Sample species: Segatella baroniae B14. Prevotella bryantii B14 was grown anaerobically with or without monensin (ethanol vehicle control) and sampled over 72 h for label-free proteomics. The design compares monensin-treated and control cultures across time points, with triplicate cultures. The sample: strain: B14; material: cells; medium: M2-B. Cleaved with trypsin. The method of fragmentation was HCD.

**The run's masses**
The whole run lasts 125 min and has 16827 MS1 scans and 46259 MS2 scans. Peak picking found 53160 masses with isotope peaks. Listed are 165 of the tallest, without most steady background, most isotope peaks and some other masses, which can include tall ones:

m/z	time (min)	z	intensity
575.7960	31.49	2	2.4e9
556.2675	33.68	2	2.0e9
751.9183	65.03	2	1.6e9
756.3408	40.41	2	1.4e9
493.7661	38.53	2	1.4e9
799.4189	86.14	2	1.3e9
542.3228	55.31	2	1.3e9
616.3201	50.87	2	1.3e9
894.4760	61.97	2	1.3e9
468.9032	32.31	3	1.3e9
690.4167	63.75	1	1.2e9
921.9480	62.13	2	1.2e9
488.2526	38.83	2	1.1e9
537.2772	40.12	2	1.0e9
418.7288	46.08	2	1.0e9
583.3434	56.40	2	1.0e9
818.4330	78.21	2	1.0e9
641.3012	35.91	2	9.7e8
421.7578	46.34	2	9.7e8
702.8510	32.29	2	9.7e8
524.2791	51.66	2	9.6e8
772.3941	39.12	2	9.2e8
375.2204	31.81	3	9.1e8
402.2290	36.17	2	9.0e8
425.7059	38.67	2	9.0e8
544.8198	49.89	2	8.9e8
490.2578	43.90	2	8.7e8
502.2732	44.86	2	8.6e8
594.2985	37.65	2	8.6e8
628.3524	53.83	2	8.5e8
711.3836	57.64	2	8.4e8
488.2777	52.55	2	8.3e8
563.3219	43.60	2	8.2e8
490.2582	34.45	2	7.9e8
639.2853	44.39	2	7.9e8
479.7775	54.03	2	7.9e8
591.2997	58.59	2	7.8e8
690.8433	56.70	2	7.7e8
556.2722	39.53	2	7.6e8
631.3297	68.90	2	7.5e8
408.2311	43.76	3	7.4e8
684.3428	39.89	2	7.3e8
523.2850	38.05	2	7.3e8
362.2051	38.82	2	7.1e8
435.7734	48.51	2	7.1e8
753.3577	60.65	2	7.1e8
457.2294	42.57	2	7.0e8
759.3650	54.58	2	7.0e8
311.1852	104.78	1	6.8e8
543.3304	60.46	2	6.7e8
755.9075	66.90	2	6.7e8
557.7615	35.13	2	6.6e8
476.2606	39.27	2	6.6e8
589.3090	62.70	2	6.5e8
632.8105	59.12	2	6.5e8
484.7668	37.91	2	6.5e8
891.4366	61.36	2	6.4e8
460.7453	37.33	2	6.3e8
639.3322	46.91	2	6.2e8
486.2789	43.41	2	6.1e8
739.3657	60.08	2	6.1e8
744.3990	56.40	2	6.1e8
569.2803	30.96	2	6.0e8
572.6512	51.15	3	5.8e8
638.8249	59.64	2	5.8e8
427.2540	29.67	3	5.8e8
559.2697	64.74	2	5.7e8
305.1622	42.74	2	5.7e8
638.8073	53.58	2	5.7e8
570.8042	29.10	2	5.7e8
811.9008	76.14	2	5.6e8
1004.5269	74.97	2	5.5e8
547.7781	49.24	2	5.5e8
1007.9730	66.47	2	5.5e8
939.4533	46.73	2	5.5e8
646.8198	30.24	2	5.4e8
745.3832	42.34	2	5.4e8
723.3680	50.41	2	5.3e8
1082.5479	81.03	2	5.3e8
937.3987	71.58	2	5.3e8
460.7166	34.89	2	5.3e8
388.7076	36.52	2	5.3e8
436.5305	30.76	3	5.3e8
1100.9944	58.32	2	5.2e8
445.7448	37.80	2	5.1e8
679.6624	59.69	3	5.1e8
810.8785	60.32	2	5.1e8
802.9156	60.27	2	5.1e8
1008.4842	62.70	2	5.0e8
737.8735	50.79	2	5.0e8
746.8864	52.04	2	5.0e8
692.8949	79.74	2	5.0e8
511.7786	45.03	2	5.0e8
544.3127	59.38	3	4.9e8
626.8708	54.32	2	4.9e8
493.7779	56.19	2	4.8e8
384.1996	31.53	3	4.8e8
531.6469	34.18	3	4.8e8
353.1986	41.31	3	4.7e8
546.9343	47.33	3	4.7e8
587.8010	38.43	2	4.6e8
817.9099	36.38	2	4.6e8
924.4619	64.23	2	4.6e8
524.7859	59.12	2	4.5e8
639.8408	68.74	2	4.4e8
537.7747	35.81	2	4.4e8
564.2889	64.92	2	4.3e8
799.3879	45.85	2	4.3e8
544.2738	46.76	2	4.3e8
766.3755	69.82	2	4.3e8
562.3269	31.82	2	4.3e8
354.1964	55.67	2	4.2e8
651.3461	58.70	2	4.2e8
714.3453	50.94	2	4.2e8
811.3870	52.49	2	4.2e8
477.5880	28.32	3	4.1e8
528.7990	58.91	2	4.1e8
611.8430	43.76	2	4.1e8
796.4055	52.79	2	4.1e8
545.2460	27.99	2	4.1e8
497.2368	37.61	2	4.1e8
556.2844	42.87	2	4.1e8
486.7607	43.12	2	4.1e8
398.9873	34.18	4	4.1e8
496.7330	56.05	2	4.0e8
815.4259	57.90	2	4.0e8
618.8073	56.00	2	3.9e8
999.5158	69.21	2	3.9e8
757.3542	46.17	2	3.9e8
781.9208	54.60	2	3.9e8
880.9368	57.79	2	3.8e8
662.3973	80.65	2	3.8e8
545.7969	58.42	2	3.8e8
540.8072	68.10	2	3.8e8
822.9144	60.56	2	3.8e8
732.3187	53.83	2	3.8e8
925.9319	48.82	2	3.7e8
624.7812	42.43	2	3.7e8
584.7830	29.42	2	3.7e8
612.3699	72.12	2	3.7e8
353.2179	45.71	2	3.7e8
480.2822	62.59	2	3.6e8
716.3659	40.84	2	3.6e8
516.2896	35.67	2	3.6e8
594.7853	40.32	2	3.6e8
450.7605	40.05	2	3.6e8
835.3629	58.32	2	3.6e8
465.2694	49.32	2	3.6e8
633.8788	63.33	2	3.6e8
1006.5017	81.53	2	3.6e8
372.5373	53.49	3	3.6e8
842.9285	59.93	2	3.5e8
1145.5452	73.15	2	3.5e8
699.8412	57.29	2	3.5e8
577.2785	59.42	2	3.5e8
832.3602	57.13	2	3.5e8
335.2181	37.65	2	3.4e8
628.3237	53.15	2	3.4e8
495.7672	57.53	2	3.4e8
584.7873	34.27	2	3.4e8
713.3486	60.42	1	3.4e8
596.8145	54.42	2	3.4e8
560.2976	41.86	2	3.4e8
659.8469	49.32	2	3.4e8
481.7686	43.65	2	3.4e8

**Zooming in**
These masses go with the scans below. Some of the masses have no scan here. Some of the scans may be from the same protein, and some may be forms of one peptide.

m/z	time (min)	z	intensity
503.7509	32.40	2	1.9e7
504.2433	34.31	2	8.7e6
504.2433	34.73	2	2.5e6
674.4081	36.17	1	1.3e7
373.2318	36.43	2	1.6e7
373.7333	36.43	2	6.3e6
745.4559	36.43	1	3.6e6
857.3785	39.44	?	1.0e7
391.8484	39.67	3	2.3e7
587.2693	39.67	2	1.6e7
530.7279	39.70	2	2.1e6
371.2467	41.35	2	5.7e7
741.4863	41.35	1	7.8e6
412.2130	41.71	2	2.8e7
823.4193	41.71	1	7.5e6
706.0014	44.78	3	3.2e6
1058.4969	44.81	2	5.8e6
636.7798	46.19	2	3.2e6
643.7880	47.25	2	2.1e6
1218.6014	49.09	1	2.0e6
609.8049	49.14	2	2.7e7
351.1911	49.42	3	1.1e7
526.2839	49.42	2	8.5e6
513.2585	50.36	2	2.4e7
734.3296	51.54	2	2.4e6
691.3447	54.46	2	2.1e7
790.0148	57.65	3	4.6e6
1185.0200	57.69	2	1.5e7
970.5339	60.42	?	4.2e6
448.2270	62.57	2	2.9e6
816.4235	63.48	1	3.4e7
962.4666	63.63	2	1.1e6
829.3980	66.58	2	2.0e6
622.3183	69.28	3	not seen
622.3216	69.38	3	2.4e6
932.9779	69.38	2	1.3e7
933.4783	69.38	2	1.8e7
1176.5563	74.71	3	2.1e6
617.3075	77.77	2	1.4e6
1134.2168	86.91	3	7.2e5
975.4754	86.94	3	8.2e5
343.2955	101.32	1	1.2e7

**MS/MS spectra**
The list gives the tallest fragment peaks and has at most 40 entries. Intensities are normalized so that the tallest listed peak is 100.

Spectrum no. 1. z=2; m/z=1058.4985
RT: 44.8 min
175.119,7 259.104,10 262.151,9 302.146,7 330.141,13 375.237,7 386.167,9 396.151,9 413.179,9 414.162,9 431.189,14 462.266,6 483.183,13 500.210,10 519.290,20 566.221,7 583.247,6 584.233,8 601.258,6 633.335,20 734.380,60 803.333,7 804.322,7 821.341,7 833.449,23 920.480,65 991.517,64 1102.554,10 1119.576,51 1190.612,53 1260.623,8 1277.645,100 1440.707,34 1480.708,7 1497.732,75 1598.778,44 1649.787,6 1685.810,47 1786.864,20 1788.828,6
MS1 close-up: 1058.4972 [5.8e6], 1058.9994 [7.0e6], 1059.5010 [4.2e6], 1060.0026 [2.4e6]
Peptide call: GSNATSTGYSAQASVTNGSLSR
Assignment confidence: very strong
Could also be: none
From: Putative membrane protein (PBR_0437, D8DUF7, Segatella baroniae)
Peak annotations:
mz,ion
175.119,y1
262.151,y2
375.237,y3
462.266,y4
519.290,y5
633.335,y6
734.380,y7
833.449,y8
920.480,y9
991.517,y10
1119.576,y11
1190.612,y12
1277.645,y13
1440.707,y14
1497.732,y15
1598.778,y16
1685.810,y17
1786.864,y18
259.104,b3
330.141,b4
431.189,b5
1102.554,y11-NH3
1260.623,y13-NH3
1480.708,y15-NH3
413.179,b5-H2O
414.162,b5-NH3
500.210,b6-H2O
601.258,b7-H2O
821.341,b9-H2O
302.146,a4

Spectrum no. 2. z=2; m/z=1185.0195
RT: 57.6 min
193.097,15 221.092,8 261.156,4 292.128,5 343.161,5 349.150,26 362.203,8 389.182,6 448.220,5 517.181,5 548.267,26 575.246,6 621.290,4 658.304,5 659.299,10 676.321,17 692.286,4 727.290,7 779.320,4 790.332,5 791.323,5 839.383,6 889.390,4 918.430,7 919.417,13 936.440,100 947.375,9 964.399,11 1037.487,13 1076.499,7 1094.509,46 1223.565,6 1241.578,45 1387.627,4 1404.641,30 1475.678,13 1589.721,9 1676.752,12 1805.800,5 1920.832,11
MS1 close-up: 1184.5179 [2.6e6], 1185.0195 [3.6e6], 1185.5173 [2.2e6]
Peptide call: GYQVDESNAYFGTPYQGETNK via the M+1 peak
Assignment confidence: very strong
Could also be: none
From: Putative membrane protein (PBR_0437, D8DUF7, Segatella baroniae)
Peak annotations:
mz,ion
261.156,y2
362.203,y3
548.267,y5
676.321,y6
839.383,y7
936.440,y8
1037.487,y9
1094.509,y10
1241.578,y11
621.290,y11(2+)
1404.641,y12
1475.678,y13
1589.721,y14
1676.752,y15
1805.800,y16
1920.832,y17
221.092,b2
349.150,b3
448.220,b4
692.286,b6
779.320,b7
964.399,b9
659.299,y6-NH3
918.430,y8-H2O
919.417,y8-NH3
1076.499,y10-H2O
1223.565,y11-H2O
947.375,b9-NH3
193.097,a2
292.128,int. YQ
343.161,int. QVD
389.182,int. PYQ
575.246,int. PYQGE

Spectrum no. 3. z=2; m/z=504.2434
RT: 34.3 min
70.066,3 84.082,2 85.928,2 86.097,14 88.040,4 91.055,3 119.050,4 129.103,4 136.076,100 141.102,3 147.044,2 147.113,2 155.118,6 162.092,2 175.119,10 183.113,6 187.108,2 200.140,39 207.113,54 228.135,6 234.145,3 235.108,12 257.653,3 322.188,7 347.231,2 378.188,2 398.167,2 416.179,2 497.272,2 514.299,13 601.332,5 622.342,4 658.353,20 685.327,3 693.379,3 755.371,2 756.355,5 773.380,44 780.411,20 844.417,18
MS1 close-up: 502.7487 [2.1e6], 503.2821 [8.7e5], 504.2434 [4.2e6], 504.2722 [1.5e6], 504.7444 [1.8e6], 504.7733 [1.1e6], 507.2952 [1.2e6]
Peptide call: YAN(deam)GSPIER
Assignment confidence: very strong
Could also be: none
From: Putative membrane protein (PBR_0437, D8DUF7, Segatella baroniae)
Peak annotations:
mz,ion
175.119,y1
514.299,y4
257.653,y4(2+)
601.332,y5
658.353,y6
773.380,y7
844.417,y8
235.108,b2
497.272,y4-NH3
755.371,y7-H2O
756.355,y7-NH3
378.188,y7-H2O(2+)
207.113,a2
70.066,Imm-P
86.097,Imm-L/I
136.076,Imm-Y

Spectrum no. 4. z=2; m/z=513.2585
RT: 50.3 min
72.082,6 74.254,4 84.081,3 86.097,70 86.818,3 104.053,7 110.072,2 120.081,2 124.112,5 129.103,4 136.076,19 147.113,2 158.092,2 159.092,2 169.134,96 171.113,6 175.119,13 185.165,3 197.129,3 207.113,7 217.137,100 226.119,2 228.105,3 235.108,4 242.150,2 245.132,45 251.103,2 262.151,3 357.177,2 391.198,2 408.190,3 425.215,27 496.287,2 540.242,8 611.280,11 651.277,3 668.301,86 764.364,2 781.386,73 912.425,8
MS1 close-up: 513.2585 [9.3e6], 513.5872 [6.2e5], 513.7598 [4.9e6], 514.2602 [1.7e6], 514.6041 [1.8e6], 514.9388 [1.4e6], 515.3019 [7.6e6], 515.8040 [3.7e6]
Peptide call: LMIGADYSR
Assignment confidence: very strong
Could also be: none
From: Putative membrane protein (PBR_0437, D8DUF7, Segatella baroniae)
Peak annotations:
mz,ion
175.119,y1
262.151,y2
425.215,y3
540.242,y4
611.280,y5
668.301,y6
781.386,y7
391.198,y7(2+)
912.425,y8
245.132,b2
764.364,b7
158.092,y1-NH3
408.190,y3-NH3
651.277,y6-NH3
217.137,a2
171.113,int. IG
242.150,int. IGA
251.103,int. YS
357.177,int. IGAD
86.097,Imm-L/I
104.053,Imm-M
136.076,Imm-Y

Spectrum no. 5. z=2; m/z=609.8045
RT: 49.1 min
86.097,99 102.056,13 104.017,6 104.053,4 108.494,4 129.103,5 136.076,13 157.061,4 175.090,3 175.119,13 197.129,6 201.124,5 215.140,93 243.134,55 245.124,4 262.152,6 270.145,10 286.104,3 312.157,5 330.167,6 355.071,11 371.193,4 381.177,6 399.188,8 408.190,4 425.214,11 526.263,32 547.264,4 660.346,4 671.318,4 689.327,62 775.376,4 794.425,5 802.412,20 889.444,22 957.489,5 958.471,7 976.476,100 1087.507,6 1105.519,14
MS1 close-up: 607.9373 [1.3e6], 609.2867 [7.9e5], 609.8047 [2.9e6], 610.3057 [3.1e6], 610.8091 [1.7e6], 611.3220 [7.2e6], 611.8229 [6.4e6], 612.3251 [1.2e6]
Peptide call: LESSLYTYSR
Assignment confidence: very strong
Could also be: none
From: Putative membrane protein (PBR_0437, D8DUF7, Segatella baroniae)
Peak annotations:
mz,ion
175.119,y1
262.152,y2
425.214,y3
526.263,y4
689.327,y5
802.412,y6
889.444,y7
976.476,y8
1105.519,y9
243.134,b2
330.167,b3
245.124,y2-NH3
408.190,y3-NH3
671.318,y5-H2O
958.471,y8-H2O
1087.507,y9-H2O
312.157,b3-H2O
399.188,b4-H2O
215.140,a2
201.124,int. SL
86.097,Imm-L/I
102.056,Imm-E
136.076,Imm-Y

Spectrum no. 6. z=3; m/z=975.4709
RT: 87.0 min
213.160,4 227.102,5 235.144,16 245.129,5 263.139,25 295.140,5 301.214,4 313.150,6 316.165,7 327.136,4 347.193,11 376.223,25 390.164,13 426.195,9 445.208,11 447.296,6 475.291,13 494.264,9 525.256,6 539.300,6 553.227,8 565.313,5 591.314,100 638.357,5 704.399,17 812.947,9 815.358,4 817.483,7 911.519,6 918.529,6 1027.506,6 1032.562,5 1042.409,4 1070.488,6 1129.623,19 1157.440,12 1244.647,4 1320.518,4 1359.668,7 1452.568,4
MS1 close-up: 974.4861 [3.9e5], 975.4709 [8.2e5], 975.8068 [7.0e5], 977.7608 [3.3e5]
Peptide call: YVIVYPEYYSTWDDPNTLIPFAEK via the M+1 peak
Assignment confidence: very strong
Could also be: none
From: Putative membrane protein (PBR_0437, D8DUF7, Segatella baroniae)
Peak annotations:
mz,ion
347.193,y3
494.264,y4
591.314,y5
704.399,y6
817.483,y7
918.529,y8
1032.562,y9
1129.623,y10
565.313,y10(2+)
1244.647,y11
1359.668,y12
263.139,b2
376.223,b3
475.291,b4
638.357,b5
1027.506,b8
245.129,b2-H2O
235.144,a2
447.296,a4
213.160,int. VI
227.102,int. PE
295.140,int. PNT-H2O
313.150,int. PNT
316.165,int. PFA
327.136,int. YY
390.164,int. YPE
445.208,int. PFAE
553.227,int. YPEY

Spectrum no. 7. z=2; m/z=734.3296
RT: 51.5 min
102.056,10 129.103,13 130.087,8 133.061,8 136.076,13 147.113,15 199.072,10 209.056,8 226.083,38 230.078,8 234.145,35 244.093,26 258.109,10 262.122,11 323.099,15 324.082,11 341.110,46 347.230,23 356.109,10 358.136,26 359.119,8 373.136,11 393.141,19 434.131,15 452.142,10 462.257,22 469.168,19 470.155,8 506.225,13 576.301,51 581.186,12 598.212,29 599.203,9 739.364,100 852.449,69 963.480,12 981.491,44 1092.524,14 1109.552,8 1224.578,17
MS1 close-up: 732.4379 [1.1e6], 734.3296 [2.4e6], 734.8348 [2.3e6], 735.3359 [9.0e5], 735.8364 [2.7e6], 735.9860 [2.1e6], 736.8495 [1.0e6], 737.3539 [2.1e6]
Peptide call: ENDQELYNDLSK
Assignment confidence: very strong
Could also be: none
From: Putative membrane protein (PBR_0437, D8DUF7, Segatella baroniae)
Peak annotations:
mz,ion
147.113,y1
234.145,y2
347.230,y3
462.257,y4
576.301,y5
739.364,y6
852.449,y7
981.491,y8
1109.552,y9
1224.578,y10
244.093,b2
359.119,b3
129.103,y1-H2O
130.087,y1-NH3
963.480,y8-H2O
1092.524,y9-NH3
226.083,b2-H2O
341.110,b3-H2O
469.168,b4-H2O
470.155,b4-NH3
598.212,b5-H2O
102.056,a1
230.078,int. ND
258.109,int. QE
358.136,int. NDQ
373.136,int. DQE
393.141,int. YND
506.225,int. LYND
136.076,Imm-Y

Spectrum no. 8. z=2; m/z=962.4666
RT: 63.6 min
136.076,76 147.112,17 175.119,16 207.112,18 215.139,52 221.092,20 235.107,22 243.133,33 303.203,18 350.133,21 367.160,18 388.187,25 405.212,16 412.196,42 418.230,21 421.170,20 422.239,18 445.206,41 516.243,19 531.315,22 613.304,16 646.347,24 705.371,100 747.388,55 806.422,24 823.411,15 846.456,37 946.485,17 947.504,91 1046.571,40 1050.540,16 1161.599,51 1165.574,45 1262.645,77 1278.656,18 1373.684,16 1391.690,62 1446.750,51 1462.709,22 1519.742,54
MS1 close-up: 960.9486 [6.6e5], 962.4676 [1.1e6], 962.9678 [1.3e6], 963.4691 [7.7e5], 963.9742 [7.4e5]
Peptide call: YADQPAIN(deam)NIALYAEEK
Assignment confidence: strong
Could also be: none
From: Putative membrane protein (PBR_0437, D8DUF7, Segatella baroniae)
Peak annotations:
mz,ion
147.112,y1
823.411,y7
1050.540,y9
1165.574,y10
1278.656,y11
1446.750,y13
235.107,b2
350.133,b3
1519.742,b14
207.112,a2
136.076,Imm-Y

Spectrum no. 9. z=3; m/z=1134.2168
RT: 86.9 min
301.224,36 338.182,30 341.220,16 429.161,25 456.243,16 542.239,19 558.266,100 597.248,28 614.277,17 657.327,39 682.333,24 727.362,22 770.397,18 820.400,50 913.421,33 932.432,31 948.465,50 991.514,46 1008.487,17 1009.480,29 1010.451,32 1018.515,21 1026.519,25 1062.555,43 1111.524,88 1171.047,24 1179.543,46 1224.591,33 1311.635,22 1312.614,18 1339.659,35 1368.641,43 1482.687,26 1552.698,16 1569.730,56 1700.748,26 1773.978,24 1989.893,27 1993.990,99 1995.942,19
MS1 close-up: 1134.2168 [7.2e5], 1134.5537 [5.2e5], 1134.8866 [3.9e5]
Peptide call: GVDDNLIADIPTGISTTM(ox)SNGSLYQYVGYYR via the M+1 peak
Assignment confidence: moderate
Could also be: GVDDNLIADIP(ox)TGISTTMSNGSLYQYVGYYR via the M+1 peak (very weak)
Localization is not certain.
From: Putative membrane protein (PBR_0437, D8DUF7, Segatella baroniae)
Peak annotations under the best match:
mz,ion
338.182,y2
558.266,y4
657.327,y5
820.400,y6
948.465,y7
1111.524,y8
1311.635,y10
1368.641,y11
1482.687,y12
1569.730,y13
614.277,b6
727.362,b7
913.421,b9
1026.519,b10
1224.591,b12
1552.698,y13-NH3
597.248,b6-NH3
1008.487,b10-H2O
1009.480,b10-NH3
341.220,int. NLI
456.243,int. DNLI

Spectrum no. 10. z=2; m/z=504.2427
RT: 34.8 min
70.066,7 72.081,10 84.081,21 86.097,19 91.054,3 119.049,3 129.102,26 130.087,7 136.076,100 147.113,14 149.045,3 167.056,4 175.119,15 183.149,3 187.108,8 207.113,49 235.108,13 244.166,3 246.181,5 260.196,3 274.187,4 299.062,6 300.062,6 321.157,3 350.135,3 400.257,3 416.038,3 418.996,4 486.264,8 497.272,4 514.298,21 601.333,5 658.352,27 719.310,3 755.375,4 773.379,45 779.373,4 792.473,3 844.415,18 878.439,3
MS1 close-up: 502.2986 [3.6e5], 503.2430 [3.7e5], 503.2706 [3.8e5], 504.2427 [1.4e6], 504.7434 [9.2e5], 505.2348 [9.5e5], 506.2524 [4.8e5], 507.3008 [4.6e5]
The same precursor as scan 3. The peaks in common include that scan's b2, y1, y4, y5, y6, y7 and y8.
Peptide call: YAN(deam)GSPIER
Assignment confidence: very strong
Could also be: none
From: Putative membrane protein (PBR_0437, D8DUF7, Segatella baroniae)
Peak annotations:
mz,ion
175.119,y1
514.298,y4
601.333,y5
658.352,y6
773.379,y7
844.415,y8
235.108,b2
350.135,b3
497.272,y4-NH3
755.375,y7-H2O
207.113,a2
70.066,Imm-P
86.097,Imm-L/I
136.076,Imm-Y

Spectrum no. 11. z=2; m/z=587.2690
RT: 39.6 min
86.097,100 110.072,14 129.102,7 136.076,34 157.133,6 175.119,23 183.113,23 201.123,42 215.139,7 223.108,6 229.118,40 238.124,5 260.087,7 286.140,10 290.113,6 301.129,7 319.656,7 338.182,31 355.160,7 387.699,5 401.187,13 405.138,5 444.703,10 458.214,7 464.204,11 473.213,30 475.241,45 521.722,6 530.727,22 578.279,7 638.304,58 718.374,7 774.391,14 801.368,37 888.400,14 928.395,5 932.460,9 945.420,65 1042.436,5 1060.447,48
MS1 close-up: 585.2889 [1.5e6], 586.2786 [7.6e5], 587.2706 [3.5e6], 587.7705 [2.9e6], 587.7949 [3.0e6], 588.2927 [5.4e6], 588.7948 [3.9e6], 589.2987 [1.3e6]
Peptide call: LDGSYYHYR
Assignment confidence: very strong
Could also be: none
From: Putative membrane protein (PBR_0437, D8DUF7, Segatella baroniae)
Peak annotations:
mz,ion
175.119,y1
338.182,y2
475.241,y3
638.304,y4
319.656,y4(2+)
801.368,y5
401.187,y5(2+)
888.400,y6
444.703,y6(2+)
945.420,y7
473.213,y7(2+)
1060.447,y8
530.727,y8(2+)
229.118,b2
286.140,b3
458.214,y3-NH3
928.395,y7-NH3
464.204,y7-H2O(2+)
1042.436,y8-H2O
521.722,y8-H2O(2+)
355.160,b4-H2O
201.123,a2
260.087,int. DGS
301.129,int. YH
86.097,Imm-L/I
110.072,Imm-H
136.076,Imm-Y

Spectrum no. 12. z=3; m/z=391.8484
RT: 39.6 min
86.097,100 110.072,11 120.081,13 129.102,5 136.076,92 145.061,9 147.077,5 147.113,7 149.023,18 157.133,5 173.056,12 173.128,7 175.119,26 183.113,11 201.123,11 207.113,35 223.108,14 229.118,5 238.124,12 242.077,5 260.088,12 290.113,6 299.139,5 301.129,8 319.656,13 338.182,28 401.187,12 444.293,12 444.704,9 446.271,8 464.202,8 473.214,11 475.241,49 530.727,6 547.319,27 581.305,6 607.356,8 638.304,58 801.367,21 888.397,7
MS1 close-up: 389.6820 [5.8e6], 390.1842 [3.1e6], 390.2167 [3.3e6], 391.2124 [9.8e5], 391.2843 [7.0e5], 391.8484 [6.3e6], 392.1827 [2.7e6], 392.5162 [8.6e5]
Same neutral mass as scan 11, at another charge and at about the same time. Shared peaks include scan 11's y4, y4(2+), y5, y5(2+), y6, y6(2+), y7(2+) and y8(2+).
Peptide call: LDGSYYHYR
Assignment confidence: very strong
Could also be: none
From: Putative membrane protein (PBR_0437, D8DUF7, Segatella baroniae)
Peak annotations:
mz,ion
175.119,y1
338.182,y2
475.241,y3
238.124,y3(2+)
638.304,y4
319.656,y4(2+)
801.367,y5
401.187,y5(2+)
888.397,y6
444.704,y6(2+)
473.214,y7(2+)
530.727,y8(2+)
229.118,b2
201.123,a2
145.061,int. GS
173.056,int. DG
242.077,int. DGS-H2O
260.088,int. DGS
301.129,int. YH
86.097,Imm-L/I
110.072,Imm-H
136.076,Imm-Y

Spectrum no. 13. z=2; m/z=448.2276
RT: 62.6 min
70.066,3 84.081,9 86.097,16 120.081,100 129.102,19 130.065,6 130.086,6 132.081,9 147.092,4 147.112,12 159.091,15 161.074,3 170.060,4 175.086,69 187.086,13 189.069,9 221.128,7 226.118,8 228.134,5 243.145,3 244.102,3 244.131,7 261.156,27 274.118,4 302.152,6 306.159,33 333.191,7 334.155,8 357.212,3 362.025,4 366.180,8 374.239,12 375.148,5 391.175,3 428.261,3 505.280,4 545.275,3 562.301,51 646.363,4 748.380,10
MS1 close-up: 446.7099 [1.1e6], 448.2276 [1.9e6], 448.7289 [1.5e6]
Peptide call: FWGMLNK
Assignment confidence: very strong
Could also be: none
From: Putative membrane protein (PBR_0437, D8DUF7, Segatella baroniae)
Peak annotations:
mz,ion
147.112,y1
261.156,y2
374.239,y3
505.280,y4
562.301,y5
748.380,y6
334.155,b2
391.175,b3
129.102,y1-H2O
130.086,y1-NH3
243.145,y2-H2O
244.131,y2-NH3
357.212,y3-NH3
545.275,y5-NH3
366.180,y6-NH3(2+)
306.159,a2
161.074,int. GM-CO
189.069,int. GM
228.134,int. LN
302.152,int. GML
375.148,int. WGM
84.081,Imm-K-NH3
86.097,Imm-L/I
120.081,Imm-F
159.091,Imm-W

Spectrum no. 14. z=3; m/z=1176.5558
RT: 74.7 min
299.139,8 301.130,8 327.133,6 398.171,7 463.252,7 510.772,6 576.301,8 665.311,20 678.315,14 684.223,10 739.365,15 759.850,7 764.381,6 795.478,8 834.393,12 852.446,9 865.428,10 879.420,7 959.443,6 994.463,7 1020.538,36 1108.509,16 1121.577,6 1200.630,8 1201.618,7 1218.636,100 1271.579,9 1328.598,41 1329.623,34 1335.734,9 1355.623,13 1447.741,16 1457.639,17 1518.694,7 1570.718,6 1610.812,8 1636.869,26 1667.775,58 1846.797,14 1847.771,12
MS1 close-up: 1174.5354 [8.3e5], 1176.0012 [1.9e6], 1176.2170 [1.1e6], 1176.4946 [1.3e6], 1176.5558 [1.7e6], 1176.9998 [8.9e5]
Peptide call: LAFSSTSNAYNQAYYAYYTQPTPALYNSDLK via the M+2 peak
Assignment confidence: strong
Could also be: none
From: Putative membrane protein (PBR_0437, D8DUF7, Segatella baroniae)
Peak annotations:
mz,ion
576.301,y5
739.365,y6
852.446,y7
1020.538,y9
510.772,y9(2+)
1121.577,y10
1218.636,y11
1447.741,y13
1610.812,y14
879.420,b9
1355.623,b13
1518.694,b14
1200.630,y11-H2O
1201.618,y11-NH3
398.171,int. AYY

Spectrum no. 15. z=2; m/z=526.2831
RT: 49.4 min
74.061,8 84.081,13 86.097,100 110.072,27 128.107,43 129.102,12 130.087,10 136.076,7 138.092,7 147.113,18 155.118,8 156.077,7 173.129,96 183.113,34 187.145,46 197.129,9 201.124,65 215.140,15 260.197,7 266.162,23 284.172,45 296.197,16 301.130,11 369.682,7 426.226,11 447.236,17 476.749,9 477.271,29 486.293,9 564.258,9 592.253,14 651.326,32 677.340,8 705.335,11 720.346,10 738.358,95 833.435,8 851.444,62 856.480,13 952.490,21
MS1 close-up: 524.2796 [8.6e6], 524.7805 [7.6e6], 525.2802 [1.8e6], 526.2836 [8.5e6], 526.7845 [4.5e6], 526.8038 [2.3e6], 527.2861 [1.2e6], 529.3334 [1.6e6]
Peptide call: VTLSGFYHK
Assignment confidence: very strong
Could also be: none
From: Putative membrane protein (PBR_0437, D8DUF7, Segatella baroniae)
Peak annotations:
mz,ion
147.113,y1
284.172,y2
447.236,y3
651.326,y5
738.358,y6
369.682,y6(2+)
851.444,y7
426.226,y7(2+)
952.490,y8
476.749,y8(2+)
201.124,b2
129.102,y1-H2O
130.087,y1-NH3
266.162,y2-H2O
720.346,y6-H2O
833.435,y7-H2O
183.113,b2-H2O
296.197,b3-H2O
173.129,a2
187.145,int. TL-CO
197.129,int. TL-H2O
215.140,int. TL
301.130,int. YH
74.061,Imm-T
84.081,Imm-K-NH3
86.097,Imm-L/I
110.072,Imm-H
136.076,Imm-Y

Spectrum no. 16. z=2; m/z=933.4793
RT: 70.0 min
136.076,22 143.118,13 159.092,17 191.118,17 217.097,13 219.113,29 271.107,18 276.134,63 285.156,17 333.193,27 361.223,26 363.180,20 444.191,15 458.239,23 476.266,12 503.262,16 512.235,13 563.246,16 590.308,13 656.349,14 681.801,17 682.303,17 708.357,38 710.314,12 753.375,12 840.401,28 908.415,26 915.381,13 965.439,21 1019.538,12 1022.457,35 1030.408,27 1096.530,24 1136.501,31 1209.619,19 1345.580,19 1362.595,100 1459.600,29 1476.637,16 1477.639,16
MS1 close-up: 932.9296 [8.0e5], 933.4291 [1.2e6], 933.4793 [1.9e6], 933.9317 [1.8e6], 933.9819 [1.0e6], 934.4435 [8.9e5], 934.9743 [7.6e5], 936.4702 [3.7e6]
Peptide call: LPSMQVLYPQPVYSDK via the M+1 peak
Assignment confidence: moderate
Could also be: none
From: Putative membrane protein (PBR_0437, D8DUF7, Segatella baroniae), if the peptide is right
Peak annotations:
mz,ion
512.235,y4
708.357,y6
1096.530,y9
1209.619,y10
656.349,b6
458.239,y8-H2O(2+)
136.076,Imm-Y

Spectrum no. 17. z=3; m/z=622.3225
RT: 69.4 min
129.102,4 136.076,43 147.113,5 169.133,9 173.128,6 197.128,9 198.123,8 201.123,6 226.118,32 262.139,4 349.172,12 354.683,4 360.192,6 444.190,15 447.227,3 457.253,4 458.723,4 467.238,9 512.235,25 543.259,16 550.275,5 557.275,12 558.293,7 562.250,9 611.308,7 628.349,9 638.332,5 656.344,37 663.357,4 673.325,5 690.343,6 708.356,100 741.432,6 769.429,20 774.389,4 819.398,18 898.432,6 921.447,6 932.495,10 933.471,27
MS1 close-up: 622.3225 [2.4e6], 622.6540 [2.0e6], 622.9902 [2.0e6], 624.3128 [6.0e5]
Peptide call: LPSMQVLYPQPVYSDK
Assignment confidence: very strong
Could also be: none
From: Putative membrane protein (PBR_0437, D8DUF7, Segatella baroniae)
Peak annotations:
mz,ion
147.113,y1
262.139,y2
349.172,y3
512.235,y4
611.308,y5
708.356,y6
354.683,y6(2+)
933.471,y8
467.238,y8(2+)
557.275,b5
656.344,b6
769.429,b7
932.495,b8
129.102,y1-H2O
690.343,y6-H2O
458.723,y8-NH3(2+)
638.332,b6-H2O
628.349,a6
741.432,a7
169.133,int. PV-CO
197.128,int. PV
198.123,int. PQ-CO
226.118,int. PQ
360.192,int. PVY
444.190,int. PSMQ
447.227,int. PVYS
543.259,int. PSMQV
562.250,int. PVYSD
136.076,Imm-Y

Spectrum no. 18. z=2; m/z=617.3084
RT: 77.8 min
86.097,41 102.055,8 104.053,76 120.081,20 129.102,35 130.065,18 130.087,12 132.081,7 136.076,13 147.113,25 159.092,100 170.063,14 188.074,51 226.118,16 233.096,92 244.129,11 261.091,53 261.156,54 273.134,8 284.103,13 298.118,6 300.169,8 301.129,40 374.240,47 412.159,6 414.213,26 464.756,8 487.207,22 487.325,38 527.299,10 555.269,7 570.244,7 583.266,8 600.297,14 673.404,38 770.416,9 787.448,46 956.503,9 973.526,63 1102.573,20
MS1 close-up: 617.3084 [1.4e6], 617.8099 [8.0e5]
Peptide call: MEWNWLLNK
Assignment confidence: very strong
Could also be: none
From: Putative membrane protein (PBR_0437, D8DUF7, Segatella baroniae)
Peak annotations:
mz,ion
147.113,y1
261.156,y2
374.240,y3
487.325,y4
673.404,y5
787.448,y6
973.526,y7
1102.573,y8
261.091,b2
129.102,y1-H2O
130.087,y1-NH3
244.129,y2-NH3
770.416,y6-NH3
956.503,y7-NH3
233.096,a2
273.134,int. WN-CO
300.169,int. WL
301.129,int. WN
414.213,int. NWL
487.207,int. WNW
527.299,int. NWLL
600.297,int. WNWL
86.097,Imm-L/I
102.055,Imm-E
104.053,Imm-M
159.092,Imm-W

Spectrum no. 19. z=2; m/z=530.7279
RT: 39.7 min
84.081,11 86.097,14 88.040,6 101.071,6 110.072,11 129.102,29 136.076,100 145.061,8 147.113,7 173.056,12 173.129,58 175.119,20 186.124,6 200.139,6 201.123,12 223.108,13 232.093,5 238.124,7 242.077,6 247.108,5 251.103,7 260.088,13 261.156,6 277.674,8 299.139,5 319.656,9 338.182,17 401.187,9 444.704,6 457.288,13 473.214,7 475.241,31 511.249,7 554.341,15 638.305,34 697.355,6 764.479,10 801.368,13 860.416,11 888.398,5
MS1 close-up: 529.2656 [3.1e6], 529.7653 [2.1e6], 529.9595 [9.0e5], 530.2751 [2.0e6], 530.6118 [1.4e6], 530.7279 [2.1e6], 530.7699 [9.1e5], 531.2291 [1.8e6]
Compared with scan 12, the neutral mass is about 113.08 Da lighter. The peaks in common include that scan's y3, y4, y4(2+), y5, y5(2+), y6, y6(2+) and y7(2+).
Peptide call: DGSYYHYR
Assignment confidence: very strong
Could also be: none
From: Putative membrane protein (PBR_0437, D8DUF7, Segatella baroniae)
Peak annotations:
mz,ion
175.119,y1
338.182,y2
475.241,y3
638.305,y4
319.656,y4(2+)
801.368,y5
401.187,y5(2+)
888.398,y6
444.704,y6(2+)
473.214,y7(2+)
173.056,b2
260.088,b3
242.077,b3-H2O
88.040,a1
145.061,a2
232.093,a3
223.108,int. SY-CO
251.103,int. SY
110.072,Imm-H
136.076,Imm-Y

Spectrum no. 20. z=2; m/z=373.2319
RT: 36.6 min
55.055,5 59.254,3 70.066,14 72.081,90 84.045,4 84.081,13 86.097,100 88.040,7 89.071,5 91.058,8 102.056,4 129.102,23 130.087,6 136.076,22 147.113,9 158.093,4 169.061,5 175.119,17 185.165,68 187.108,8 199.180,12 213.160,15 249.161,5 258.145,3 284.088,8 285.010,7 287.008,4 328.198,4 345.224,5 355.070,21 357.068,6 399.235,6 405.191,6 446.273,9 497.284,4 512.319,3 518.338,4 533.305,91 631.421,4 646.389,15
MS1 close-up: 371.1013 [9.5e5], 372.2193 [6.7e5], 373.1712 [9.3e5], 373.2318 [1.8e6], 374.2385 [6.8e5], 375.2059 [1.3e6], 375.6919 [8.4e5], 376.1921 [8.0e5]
Peptide call: VLSTGIR
Assignment confidence: very strong
Could also be: none
From: Putative membrane protein (PBR_0437, D8DUF7, Segatella baroniae)
Peak annotations:
mz,ion
175.119,y1
345.224,y3
446.273,y4
533.305,y5
646.389,y6
213.160,b2
158.093,y1-NH3
328.198,y3-NH3
185.165,a2
72.081,Imm-V
86.097,Imm-L/I

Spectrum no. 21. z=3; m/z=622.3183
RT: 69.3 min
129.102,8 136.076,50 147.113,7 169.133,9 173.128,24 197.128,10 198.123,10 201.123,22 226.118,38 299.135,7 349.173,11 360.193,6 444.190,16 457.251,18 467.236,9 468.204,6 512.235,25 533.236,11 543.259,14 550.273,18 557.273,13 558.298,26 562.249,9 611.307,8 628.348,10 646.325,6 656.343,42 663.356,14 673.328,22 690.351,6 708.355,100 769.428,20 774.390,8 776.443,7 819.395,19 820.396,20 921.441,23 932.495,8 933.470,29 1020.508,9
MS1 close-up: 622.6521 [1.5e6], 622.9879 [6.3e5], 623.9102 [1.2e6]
The same precursor as scan 17 and at about the same time. The peaks in common include that scan's b8, y1, y3, y4, y5, y6, y8 and y8(2+).
Peptide call: LPSMQVLYPQPVYSDK
Assignment confidence: very strong
Could also be: none
From: Putative membrane protein (PBR_0437, D8DUF7, Segatella baroniae)
Peak annotations:
mz,ion
147.113,y1
349.173,y3
512.235,y4
611.307,y5
708.355,y6
933.470,y8
467.236,y8(2+)
557.273,b5
656.343,b6
769.428,b7
932.495,b8
129.102,y1-H2O
690.351,y6-H2O
819.395,y7-NH3
646.325,y11-NH3(2+)
628.348,a6
169.133,int. PV-CO
197.128,int. PV
198.123,int. PQ-CO
226.118,int. PQ
360.193,int. PVY
444.190,int. PSMQ
543.259,int. PSMQV
562.249,int. PVYSD
136.076,Imm-Y
820.396,y7-NH3 13C

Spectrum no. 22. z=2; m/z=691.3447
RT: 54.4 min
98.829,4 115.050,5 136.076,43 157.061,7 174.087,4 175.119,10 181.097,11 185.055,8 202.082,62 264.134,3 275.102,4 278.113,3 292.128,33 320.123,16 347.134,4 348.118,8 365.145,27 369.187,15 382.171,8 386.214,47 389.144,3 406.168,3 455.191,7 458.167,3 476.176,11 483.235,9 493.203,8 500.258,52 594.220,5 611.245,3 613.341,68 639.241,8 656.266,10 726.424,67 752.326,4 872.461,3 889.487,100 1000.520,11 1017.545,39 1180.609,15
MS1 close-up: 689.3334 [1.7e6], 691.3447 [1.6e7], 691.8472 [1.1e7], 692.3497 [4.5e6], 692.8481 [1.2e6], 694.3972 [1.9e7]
Peptide call: SNYQYILNPNR
Assignment confidence: very strong
Could also be: none
From: Putative membrane protein (PBR_0437, D8DUF7, Segatella baroniae)
Peak annotations:
mz,ion
175.119,y1
386.214,y3
500.258,y4
613.341,y5
726.424,y6
889.487,y7
1017.545,y8
1180.609,y9
202.082,b2
365.145,b3
493.203,b4
656.266,b5
369.187,y3-NH3
483.235,y4-NH3
872.461,y7-NH3
1000.520,y8-NH3
185.055,b2-NH3
347.134,b3-H2O
348.118,b3-NH3
476.176,b4-NH3
639.241,b5-NH3
752.326,b6-NH3
174.087,a2
264.134,int. YQ-CO
278.113,int. NY
292.128,int. YQ
406.168,int. NYQ
455.191,int. YQY
136.076,Imm-Y

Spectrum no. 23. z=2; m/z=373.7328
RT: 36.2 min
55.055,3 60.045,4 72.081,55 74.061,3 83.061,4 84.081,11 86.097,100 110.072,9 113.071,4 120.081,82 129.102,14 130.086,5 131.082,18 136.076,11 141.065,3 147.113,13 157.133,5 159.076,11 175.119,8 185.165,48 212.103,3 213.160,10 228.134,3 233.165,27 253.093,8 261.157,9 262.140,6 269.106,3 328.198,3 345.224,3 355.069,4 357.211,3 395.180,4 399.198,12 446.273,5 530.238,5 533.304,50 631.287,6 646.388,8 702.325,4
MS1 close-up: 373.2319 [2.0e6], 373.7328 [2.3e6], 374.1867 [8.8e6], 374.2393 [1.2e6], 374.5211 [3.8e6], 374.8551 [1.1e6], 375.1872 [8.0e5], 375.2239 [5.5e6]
Peptide call: VLSTGIR via the M+1 peak
Assignment confidence: very strong
Could also be: none
From: Putative membrane protein (PBR_0437, D8DUF7, Segatella baroniae)
Peak annotations:
mz,ion
175.119,y1
345.224,y3
446.273,y4
533.304,y5
646.388,y6
213.160,b2
328.198,y3-NH3
185.165,a2
131.082,int. TG-CO
141.065,int. TG-H2O
159.076,int. TG
60.045,Imm-S
72.081,Imm-V
74.061,Imm-T
86.097,Imm-L/I

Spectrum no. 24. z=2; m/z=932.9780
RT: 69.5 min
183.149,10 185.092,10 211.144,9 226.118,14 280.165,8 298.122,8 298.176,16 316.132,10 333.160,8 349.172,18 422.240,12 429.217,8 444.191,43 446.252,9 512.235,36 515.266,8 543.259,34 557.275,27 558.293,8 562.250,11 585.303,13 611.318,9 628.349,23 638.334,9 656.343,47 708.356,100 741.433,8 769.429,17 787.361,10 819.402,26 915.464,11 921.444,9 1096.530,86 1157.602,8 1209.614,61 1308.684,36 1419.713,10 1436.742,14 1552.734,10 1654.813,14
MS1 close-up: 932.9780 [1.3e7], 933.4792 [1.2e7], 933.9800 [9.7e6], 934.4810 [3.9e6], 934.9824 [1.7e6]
The same neutral mass as scan 17, at another charge and at about the same time. Recurring here: that scan's b5, b6, b7, y3, y4 and y6.
Peptide call: LPSMQVLYPQPVYSDK
Assignment confidence: very strong
Could also be: none
From: Putative membrane protein (PBR_0437, D8DUF7, Segatella baroniae)
Peak annotations:
mz,ion
349.172,y3
512.235,y4
708.356,y6
1096.530,y9
1209.614,y10
1308.684,y11
1436.742,y12
1654.813,y14
211.144,b2
298.176,b3
429.217,b4
557.275,b5
656.343,b6
769.429,b7
1157.602,b10
1419.713,y12-NH3
280.165,b3-H2O
638.334,b6-H2O
915.464,b8-NH3
183.149,a2
628.349,a6
741.433,a7
185.092,int. PS
226.118,int. PQ
298.122,int. PSM-H2O
316.132,int. PSM
422.240,int. PQPV
444.191,int. PSMQ
543.259,int. PSMQV
562.250,int. PVYSD
585.303,int. PQPVY

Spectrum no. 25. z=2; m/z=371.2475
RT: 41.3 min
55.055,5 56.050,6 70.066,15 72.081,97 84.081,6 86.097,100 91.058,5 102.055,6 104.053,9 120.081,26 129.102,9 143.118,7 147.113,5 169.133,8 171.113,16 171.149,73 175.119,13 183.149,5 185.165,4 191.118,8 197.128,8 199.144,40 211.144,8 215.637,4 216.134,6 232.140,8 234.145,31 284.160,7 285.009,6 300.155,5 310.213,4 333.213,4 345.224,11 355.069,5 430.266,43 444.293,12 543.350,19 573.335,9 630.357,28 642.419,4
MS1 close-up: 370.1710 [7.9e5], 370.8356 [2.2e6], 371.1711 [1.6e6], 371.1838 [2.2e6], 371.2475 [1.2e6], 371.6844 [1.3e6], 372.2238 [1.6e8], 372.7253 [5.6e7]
Peptide call: VVIPVSK
Assignment confidence: very strong
Could also be: none
From: Putative membrane protein (PBR_0437, D8DUF7, Segatella baroniae)
Peak annotations:
mz,ion
147.113,y1
234.145,y2
333.213,y3
430.266,y4
215.637,y4(2+)
543.350,y5
642.419,y6
199.144,b2
129.102,y1-H2O
216.134,y2-H2O
171.149,a2
169.133,int. PV-CO
183.149,int. IP-CO
197.128,int. PV
211.144,int. IP
284.160,int. PVS
310.213,int. VIP
70.066,Imm-P
72.081,Imm-V
84.081,Imm-K-NH3
86.097,Imm-L/I
Likely also present: LGEVLGR (2+), giving b2 171.113, y1 175.119, y2 232.140, b3 300.155, y3 345.224, y4 444.293, y5 573.335, y6 630.357

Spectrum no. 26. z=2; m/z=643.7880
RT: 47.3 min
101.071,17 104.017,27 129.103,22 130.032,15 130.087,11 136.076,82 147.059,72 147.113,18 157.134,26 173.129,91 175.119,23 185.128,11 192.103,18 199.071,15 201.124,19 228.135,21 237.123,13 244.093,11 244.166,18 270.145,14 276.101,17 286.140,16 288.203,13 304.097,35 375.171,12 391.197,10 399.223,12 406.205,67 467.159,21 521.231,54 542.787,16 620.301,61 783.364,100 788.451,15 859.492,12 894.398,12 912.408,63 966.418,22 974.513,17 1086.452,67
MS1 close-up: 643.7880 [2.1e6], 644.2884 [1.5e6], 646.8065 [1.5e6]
Peptide call: SLC(pam)EYVDGSSR
Assignment confidence: strong
Could also be: none
From: Putative membrane protein (PBR_0437, D8DUF7, Segatella baroniae)
Peak annotations:
mz,ion
175.119,y1
406.205,y4
521.231,y5
620.301,y6
783.364,y7
912.408,y8
1086.452,y9
201.124,b2
375.171,b3
894.398,y8-H2O
173.129,a2
276.101,int. C(pam)E-CO
304.097,int. C(pam)E
467.159,int. C(pam)EY
136.076,Imm-Y

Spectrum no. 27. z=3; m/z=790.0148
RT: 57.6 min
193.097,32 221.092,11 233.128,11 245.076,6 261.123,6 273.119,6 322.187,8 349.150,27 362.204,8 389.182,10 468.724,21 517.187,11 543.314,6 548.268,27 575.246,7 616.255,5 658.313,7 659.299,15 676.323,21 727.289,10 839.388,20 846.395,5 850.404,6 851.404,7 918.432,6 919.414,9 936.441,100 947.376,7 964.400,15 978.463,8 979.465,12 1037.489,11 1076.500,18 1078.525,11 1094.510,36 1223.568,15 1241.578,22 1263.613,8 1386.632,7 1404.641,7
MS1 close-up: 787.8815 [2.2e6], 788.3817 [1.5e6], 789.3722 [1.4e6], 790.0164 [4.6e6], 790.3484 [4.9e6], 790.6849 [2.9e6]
Peptide call: GYQVDESNAYFGTPYQGETNK
Assignment confidence: very strong
Could also be: none
From: Putative membrane protein (PBR_0437, D8DUF7, Segatella baroniae)
Peak annotations:
mz,ion
362.204,y3
548.268,y5
676.323,y6
839.388,y7
936.441,y8
468.724,y8(2+)
1037.489,y9
1094.510,y10
1241.578,y11
1404.641,y12
221.092,b2
349.150,b3
964.400,b9
658.313,y6-H2O
659.299,y6-NH3
918.432,y8-H2O
919.414,y8-NH3
1076.500,y10-H2O
1223.568,y11-H2O
1386.632,y12-H2O
947.376,b9-NH3
193.097,a2
233.128,int. PY-CO
245.076,int. DE
261.123,int. PY
273.119,int. SNA
389.182,int. PYQ
575.246,int. PYQGE

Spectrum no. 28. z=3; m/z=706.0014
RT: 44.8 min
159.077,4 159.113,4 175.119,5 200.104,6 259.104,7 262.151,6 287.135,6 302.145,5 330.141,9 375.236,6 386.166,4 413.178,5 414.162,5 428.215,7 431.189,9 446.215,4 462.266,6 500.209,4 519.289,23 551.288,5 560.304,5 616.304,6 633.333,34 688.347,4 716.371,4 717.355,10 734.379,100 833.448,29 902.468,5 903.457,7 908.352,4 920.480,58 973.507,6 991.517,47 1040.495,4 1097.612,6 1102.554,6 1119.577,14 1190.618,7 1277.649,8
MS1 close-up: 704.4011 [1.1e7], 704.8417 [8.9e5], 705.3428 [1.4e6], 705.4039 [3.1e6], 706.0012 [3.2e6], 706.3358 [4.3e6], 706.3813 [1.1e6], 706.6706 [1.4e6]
The same neutral mass as scan 1, in a different charge state and at about the same time. Shared peaks include that scan's y6, y7, y8, y9, y10, y11, y12 and y13.
Peptide call: GSNATSTGYSAQASVTNGSLSR
Assignment confidence: very strong
Could also be: none
From: Putative membrane protein (PBR_0437, D8DUF7, Segatella baroniae)
Peak annotations:
mz,ion
175.119,y1
262.151,y2
375.236,y3
462.266,y4
519.289,y5
633.333,y6
734.379,y7
833.448,y8
920.480,y9
991.517,y10
1119.577,y11
1190.618,y12
1277.649,y13
259.104,b3
330.141,b4
431.189,b5
616.304,y6-NH3
716.371,y7-H2O
717.355,y7-NH3
902.468,y9-H2O
903.457,y9-NH3
973.507,y10-H2O
1102.554,y11-NH3
551.288,y11-H2O(2+)
413.178,b5-H2O
414.162,b5-NH3
500.209,b6-H2O
302.145,a4
159.077,int. TG
200.104,int. AQ
287.135,int. NAT

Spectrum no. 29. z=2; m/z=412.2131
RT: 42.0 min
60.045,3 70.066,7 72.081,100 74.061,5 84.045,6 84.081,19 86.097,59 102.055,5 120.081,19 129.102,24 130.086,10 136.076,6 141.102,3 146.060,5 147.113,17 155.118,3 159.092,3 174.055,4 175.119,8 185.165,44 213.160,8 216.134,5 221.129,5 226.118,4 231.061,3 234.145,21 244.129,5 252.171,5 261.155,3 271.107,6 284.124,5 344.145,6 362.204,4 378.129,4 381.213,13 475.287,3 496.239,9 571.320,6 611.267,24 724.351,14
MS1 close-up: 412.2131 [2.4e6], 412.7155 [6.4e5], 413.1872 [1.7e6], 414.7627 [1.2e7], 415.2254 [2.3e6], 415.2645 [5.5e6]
Peptide call: VLDDFSK
Assignment confidence: very strong
Could also be: none
From: Putative membrane protein (PBR_0437, D8DUF7, Segatella baroniae)
Peak annotations:
mz,ion
147.113,y1
234.145,y2
381.213,y3
496.239,y4
611.267,y5
724.351,y6
213.160,b2
129.102,y1-H2O
130.086,y1-NH3
216.134,y2-H2O
185.165,a2
231.061,int. DD
344.145,int. LDD
378.129,int. DDF
60.045,Imm-S
72.081,Imm-V
84.081,Imm-K-NH3
86.097,Imm-L/I
120.081,Imm-F

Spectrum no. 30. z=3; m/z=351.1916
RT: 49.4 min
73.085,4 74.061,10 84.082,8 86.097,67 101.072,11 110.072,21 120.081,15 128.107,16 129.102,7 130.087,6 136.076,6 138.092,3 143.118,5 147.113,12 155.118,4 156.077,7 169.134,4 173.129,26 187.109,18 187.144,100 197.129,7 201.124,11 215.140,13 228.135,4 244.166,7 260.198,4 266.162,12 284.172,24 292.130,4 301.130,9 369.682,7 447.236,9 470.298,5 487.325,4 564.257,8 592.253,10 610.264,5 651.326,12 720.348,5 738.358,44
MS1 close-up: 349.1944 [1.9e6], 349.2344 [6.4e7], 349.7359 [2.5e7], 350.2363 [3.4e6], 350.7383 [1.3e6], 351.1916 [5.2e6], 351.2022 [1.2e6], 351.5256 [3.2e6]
The same neutral mass as scan 15, at another charge and at about the same time. Shared peaks include that scan's b2, y1, y2, y3, y5, y6 and y6(2+).
Peptide call: VTLSGFYHK
Assignment confidence: very strong
Could also be: none
From: Putative membrane protein (PBR_0437, D8DUF7, Segatella baroniae)
Peak annotations:
mz,ion
147.113,y1
74.061,y1(2+)
284.172,y2
447.236,y3
651.326,y5
738.358,y6
369.682,y6(2+)
201.124,b2
129.102,y1-H2O
130.087,y1-NH3
266.162,y2-H2O
720.348,y6-H2O
173.129,a2
187.144,int. TL-CO
197.129,int. TL-H2O
215.140,int. TL
292.130,int. SGF
301.130,int. YH
84.082,Imm-K-NH3
86.097,Imm-L/I
110.072,Imm-H
120.081,Imm-F
136.076,Imm-Y

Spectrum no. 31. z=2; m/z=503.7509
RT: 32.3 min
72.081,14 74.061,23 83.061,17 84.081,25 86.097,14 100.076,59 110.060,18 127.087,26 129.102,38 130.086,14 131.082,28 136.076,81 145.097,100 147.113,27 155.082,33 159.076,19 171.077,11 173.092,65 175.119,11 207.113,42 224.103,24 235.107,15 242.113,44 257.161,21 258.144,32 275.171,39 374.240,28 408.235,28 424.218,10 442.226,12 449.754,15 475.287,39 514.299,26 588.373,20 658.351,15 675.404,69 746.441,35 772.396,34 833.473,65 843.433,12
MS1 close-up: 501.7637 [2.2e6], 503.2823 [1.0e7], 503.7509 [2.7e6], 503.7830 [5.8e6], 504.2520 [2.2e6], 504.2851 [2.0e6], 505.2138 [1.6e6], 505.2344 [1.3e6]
Compared with scan 10, this peptide measures about 0.98 Da lighter. The peaks in common include that scan's b2, y1, y4 and y6. Moved by the same mass: scan 10's y7 to 772.396, y8 to 843.433.
Peptide call: YANGSPIER
Assignment confidence: very strong
Could also be: none
From: Putative membrane protein (PBR_0437, D8DUF7, Segatella baroniae)
Peak annotations:
mz,ion
175.119,y1
514.299,y4
658.351,y6
772.396,y7
843.433,y8
235.107,b2
207.113,a2
224.103,int. GSP-H2O
242.113,int. GSP
86.097,Imm-L/I
136.076,Imm-Y
Likely also present: ATSASLTVQK (2+), giving y1 147.113, b2 173.092, y2 275.171, y3 374.240, y4 475.287, y5 588.373, y6 675.404, y7 746.441, y8 833.473

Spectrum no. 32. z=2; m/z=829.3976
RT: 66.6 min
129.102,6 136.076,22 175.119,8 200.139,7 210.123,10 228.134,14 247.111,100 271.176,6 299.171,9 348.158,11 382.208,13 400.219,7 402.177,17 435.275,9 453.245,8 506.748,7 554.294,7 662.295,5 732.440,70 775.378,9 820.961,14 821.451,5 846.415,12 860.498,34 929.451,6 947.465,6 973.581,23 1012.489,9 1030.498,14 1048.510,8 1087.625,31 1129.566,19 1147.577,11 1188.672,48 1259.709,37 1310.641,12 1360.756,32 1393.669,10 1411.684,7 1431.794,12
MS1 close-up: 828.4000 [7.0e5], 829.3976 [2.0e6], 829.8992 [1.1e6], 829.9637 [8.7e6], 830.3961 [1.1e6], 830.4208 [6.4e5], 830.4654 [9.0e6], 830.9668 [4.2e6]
Peptide call: TYHPYLATTVYTPM
Assignment confidence: very strong
Could also be: none
From: Putative membrane protein (PBR_0437, D8DUF7, Segatella baroniae)
Peak annotations:
mz,ion
247.111,y2
348.158,y3
1393.669,y12
402.177,b3
662.295,b5
775.378,b6
846.415,b7
947.465,b8
1048.510,b9
1147.577,b10
1310.641,b11
1411.684,b12
929.451,b8-H2O
1030.498,b9-H2O
1129.566,b10-H2O
136.076,Imm-Y

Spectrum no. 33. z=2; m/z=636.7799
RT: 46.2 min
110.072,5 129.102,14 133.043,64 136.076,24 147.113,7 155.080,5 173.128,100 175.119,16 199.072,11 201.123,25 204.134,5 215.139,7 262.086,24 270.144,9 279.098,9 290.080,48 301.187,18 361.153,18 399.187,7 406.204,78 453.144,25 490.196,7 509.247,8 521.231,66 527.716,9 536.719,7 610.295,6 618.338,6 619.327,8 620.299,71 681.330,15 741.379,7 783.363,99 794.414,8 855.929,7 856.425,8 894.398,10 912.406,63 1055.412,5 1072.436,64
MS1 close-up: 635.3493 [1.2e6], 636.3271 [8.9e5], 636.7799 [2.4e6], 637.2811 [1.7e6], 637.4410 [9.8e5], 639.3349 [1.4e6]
Relative to scan 26, this peptide measures about 14.02 Da lighter. Shared peaks include that scan's b2, y1, y4, y5, y6, y7 and y8. Shifted by that mass: that scan's b3 to 361.153, y9 to 1072.436.
Peptide call: SLC(cam)EYVDGSSR
Assignment confidence: very strong
Could also be: none
From: Putative membrane protein (PBR_0437, D8DUF7, Segatella baroniae)
Peak annotations:
mz,ion
175.119,y1
406.204,y4
521.231,y5
620.299,y6
783.363,y7
912.406,y8
1072.436,y9
536.719,y9(2+)
201.123,b2
361.153,b3
490.196,b4
894.398,y8-H2O
1055.412,y9-NH3
527.716,y9-H2O(2+)
173.128,a2
262.086,int. C(cam)E-CO
290.080,int. C(cam)E
453.144,int. C(cam)EY
133.043,Imm-C(cam)
136.076,Imm-Y

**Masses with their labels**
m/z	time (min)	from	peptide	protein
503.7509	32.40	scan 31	YANGSPIER	Putative membrane protein (D8DUF7)
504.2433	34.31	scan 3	YAN(deam)GSPIER	Putative membrane protein (D8DUF7)
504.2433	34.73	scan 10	YAN(deam)GSPIER	Putative membrane protein (D8DUF7)
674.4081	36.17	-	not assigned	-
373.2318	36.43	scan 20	VLSTGIR	Putative membrane protein (D8DUF7)
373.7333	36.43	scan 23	VLSTGIR via the M+1 peak	Putative membrane protein (D8DUF7)
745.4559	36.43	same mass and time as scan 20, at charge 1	VLSTGIR	Putative membrane protein (D8DUF7)
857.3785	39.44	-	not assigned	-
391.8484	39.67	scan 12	LDGSYYHYR	Putative membrane protein (D8DUF7)
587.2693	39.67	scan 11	LDGSYYHYR	Putative membrane protein (D8DUF7)
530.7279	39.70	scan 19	DGSYYHYR	Putative membrane protein (D8DUF7)
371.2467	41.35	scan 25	VVIPVSK	Putative membrane protein (D8DUF7)
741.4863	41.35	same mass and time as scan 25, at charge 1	VVIPVSK	Putative membrane protein (D8DUF7)
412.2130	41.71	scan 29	VLDDFSK	Putative membrane protein (D8DUF7)
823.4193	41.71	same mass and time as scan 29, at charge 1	VLDDFSK	Putative membrane protein (D8DUF7)
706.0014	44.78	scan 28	GSNATSTGYSAQASVTNGSLSR	Putative membrane protein (D8DUF7)
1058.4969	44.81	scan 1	GSNATSTGYSAQASVTNGSLSR	Putative membrane protein (D8DUF7)
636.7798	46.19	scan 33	SLC(cam)EYVDGSSR	Putative membrane protein (D8DUF7)
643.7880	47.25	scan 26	SLC(pam)EYVDGSSR	Putative membrane protein (D8DUF7)
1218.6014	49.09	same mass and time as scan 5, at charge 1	LESSLYTYSR	Putative membrane protein (D8DUF7)
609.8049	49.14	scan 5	LESSLYTYSR	Putative membrane protein (D8DUF7)
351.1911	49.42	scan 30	VTLSGFYHK	Putative membrane protein (D8DUF7)
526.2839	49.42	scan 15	VTLSGFYHK	Putative membrane protein (D8DUF7)
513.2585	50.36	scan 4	LMIGADYSR	Putative membrane protein (D8DUF7)
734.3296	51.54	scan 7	ENDQELYNDLSK	Putative membrane protein (D8DUF7)
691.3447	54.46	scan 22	SNYQYILNPNR	Putative membrane protein (D8DUF7)
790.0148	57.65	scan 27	GYQVDESNAYFGTPYQGETNK	Putative membrane protein (D8DUF7)
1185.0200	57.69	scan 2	GYQVDESNAYFGTPYQGETNK via the M+1 peak	Putative membrane protein (D8DUF7)
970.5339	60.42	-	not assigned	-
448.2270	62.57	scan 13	FWGMLNK	Putative membrane protein (D8DUF7)
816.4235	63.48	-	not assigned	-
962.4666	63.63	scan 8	YADQPAIN(deam)NIALYAEEK	Putative membrane protein (D8DUF7)
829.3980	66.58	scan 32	TYHPYLATTVYTPM	Putative membrane protein (D8DUF7)
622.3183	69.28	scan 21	LPSMQVLYPQPVYSDK	Putative membrane protein (D8DUF7)
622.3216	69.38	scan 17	LPSMQVLYPQPVYSDK	Putative membrane protein (D8DUF7)
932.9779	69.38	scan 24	LPSMQVLYPQPVYSDK	Putative membrane protein (D8DUF7)
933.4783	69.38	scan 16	LPSMQVLYPQPVYSDK via the M+1 peak (uncertain)	Putative membrane protein (D8DUF7), if the peptide is right
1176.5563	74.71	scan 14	LAFSSTSNAYNQAYYAYYTQPTPALYNSDLK via the M+2 peak	Putative membrane protein (D8DUF7)
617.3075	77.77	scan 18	MEWNWLLNK	Putative membrane protein (D8DUF7)
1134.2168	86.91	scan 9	GVDDNLIADIPTGISTTM(ox)SNGSLYQYVGYYR via the M+1 peak (site uncertain)	Putative membrane protein (D8DUF7)
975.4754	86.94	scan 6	YVIVYPEYYSTWDDPNTLIPFAEK via the M+1 peak	Putative membrane protein (D8DUF7)
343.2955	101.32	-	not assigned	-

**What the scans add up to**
- Scans 1, 2, 3, 4, 5, 6, 7, 8, 9, 10, 11, 12, 13, 14, 15, 17, 18, 19, 20, 21, 22, 23, 24, 25, 26, 27, 28, 29, 30, 31, 32 and 33: 22 peptides of Putative membrane protein (PBR_0437, D8DUF7, Segatella baroniae). These scans cover residues 314-320, 330-338, 423-438, 462-485, 547-593, 613-635, 694-702, 716-784, 807-872, 878-889 and 894-904 of its 969 residues. Scan 16 may belong here too.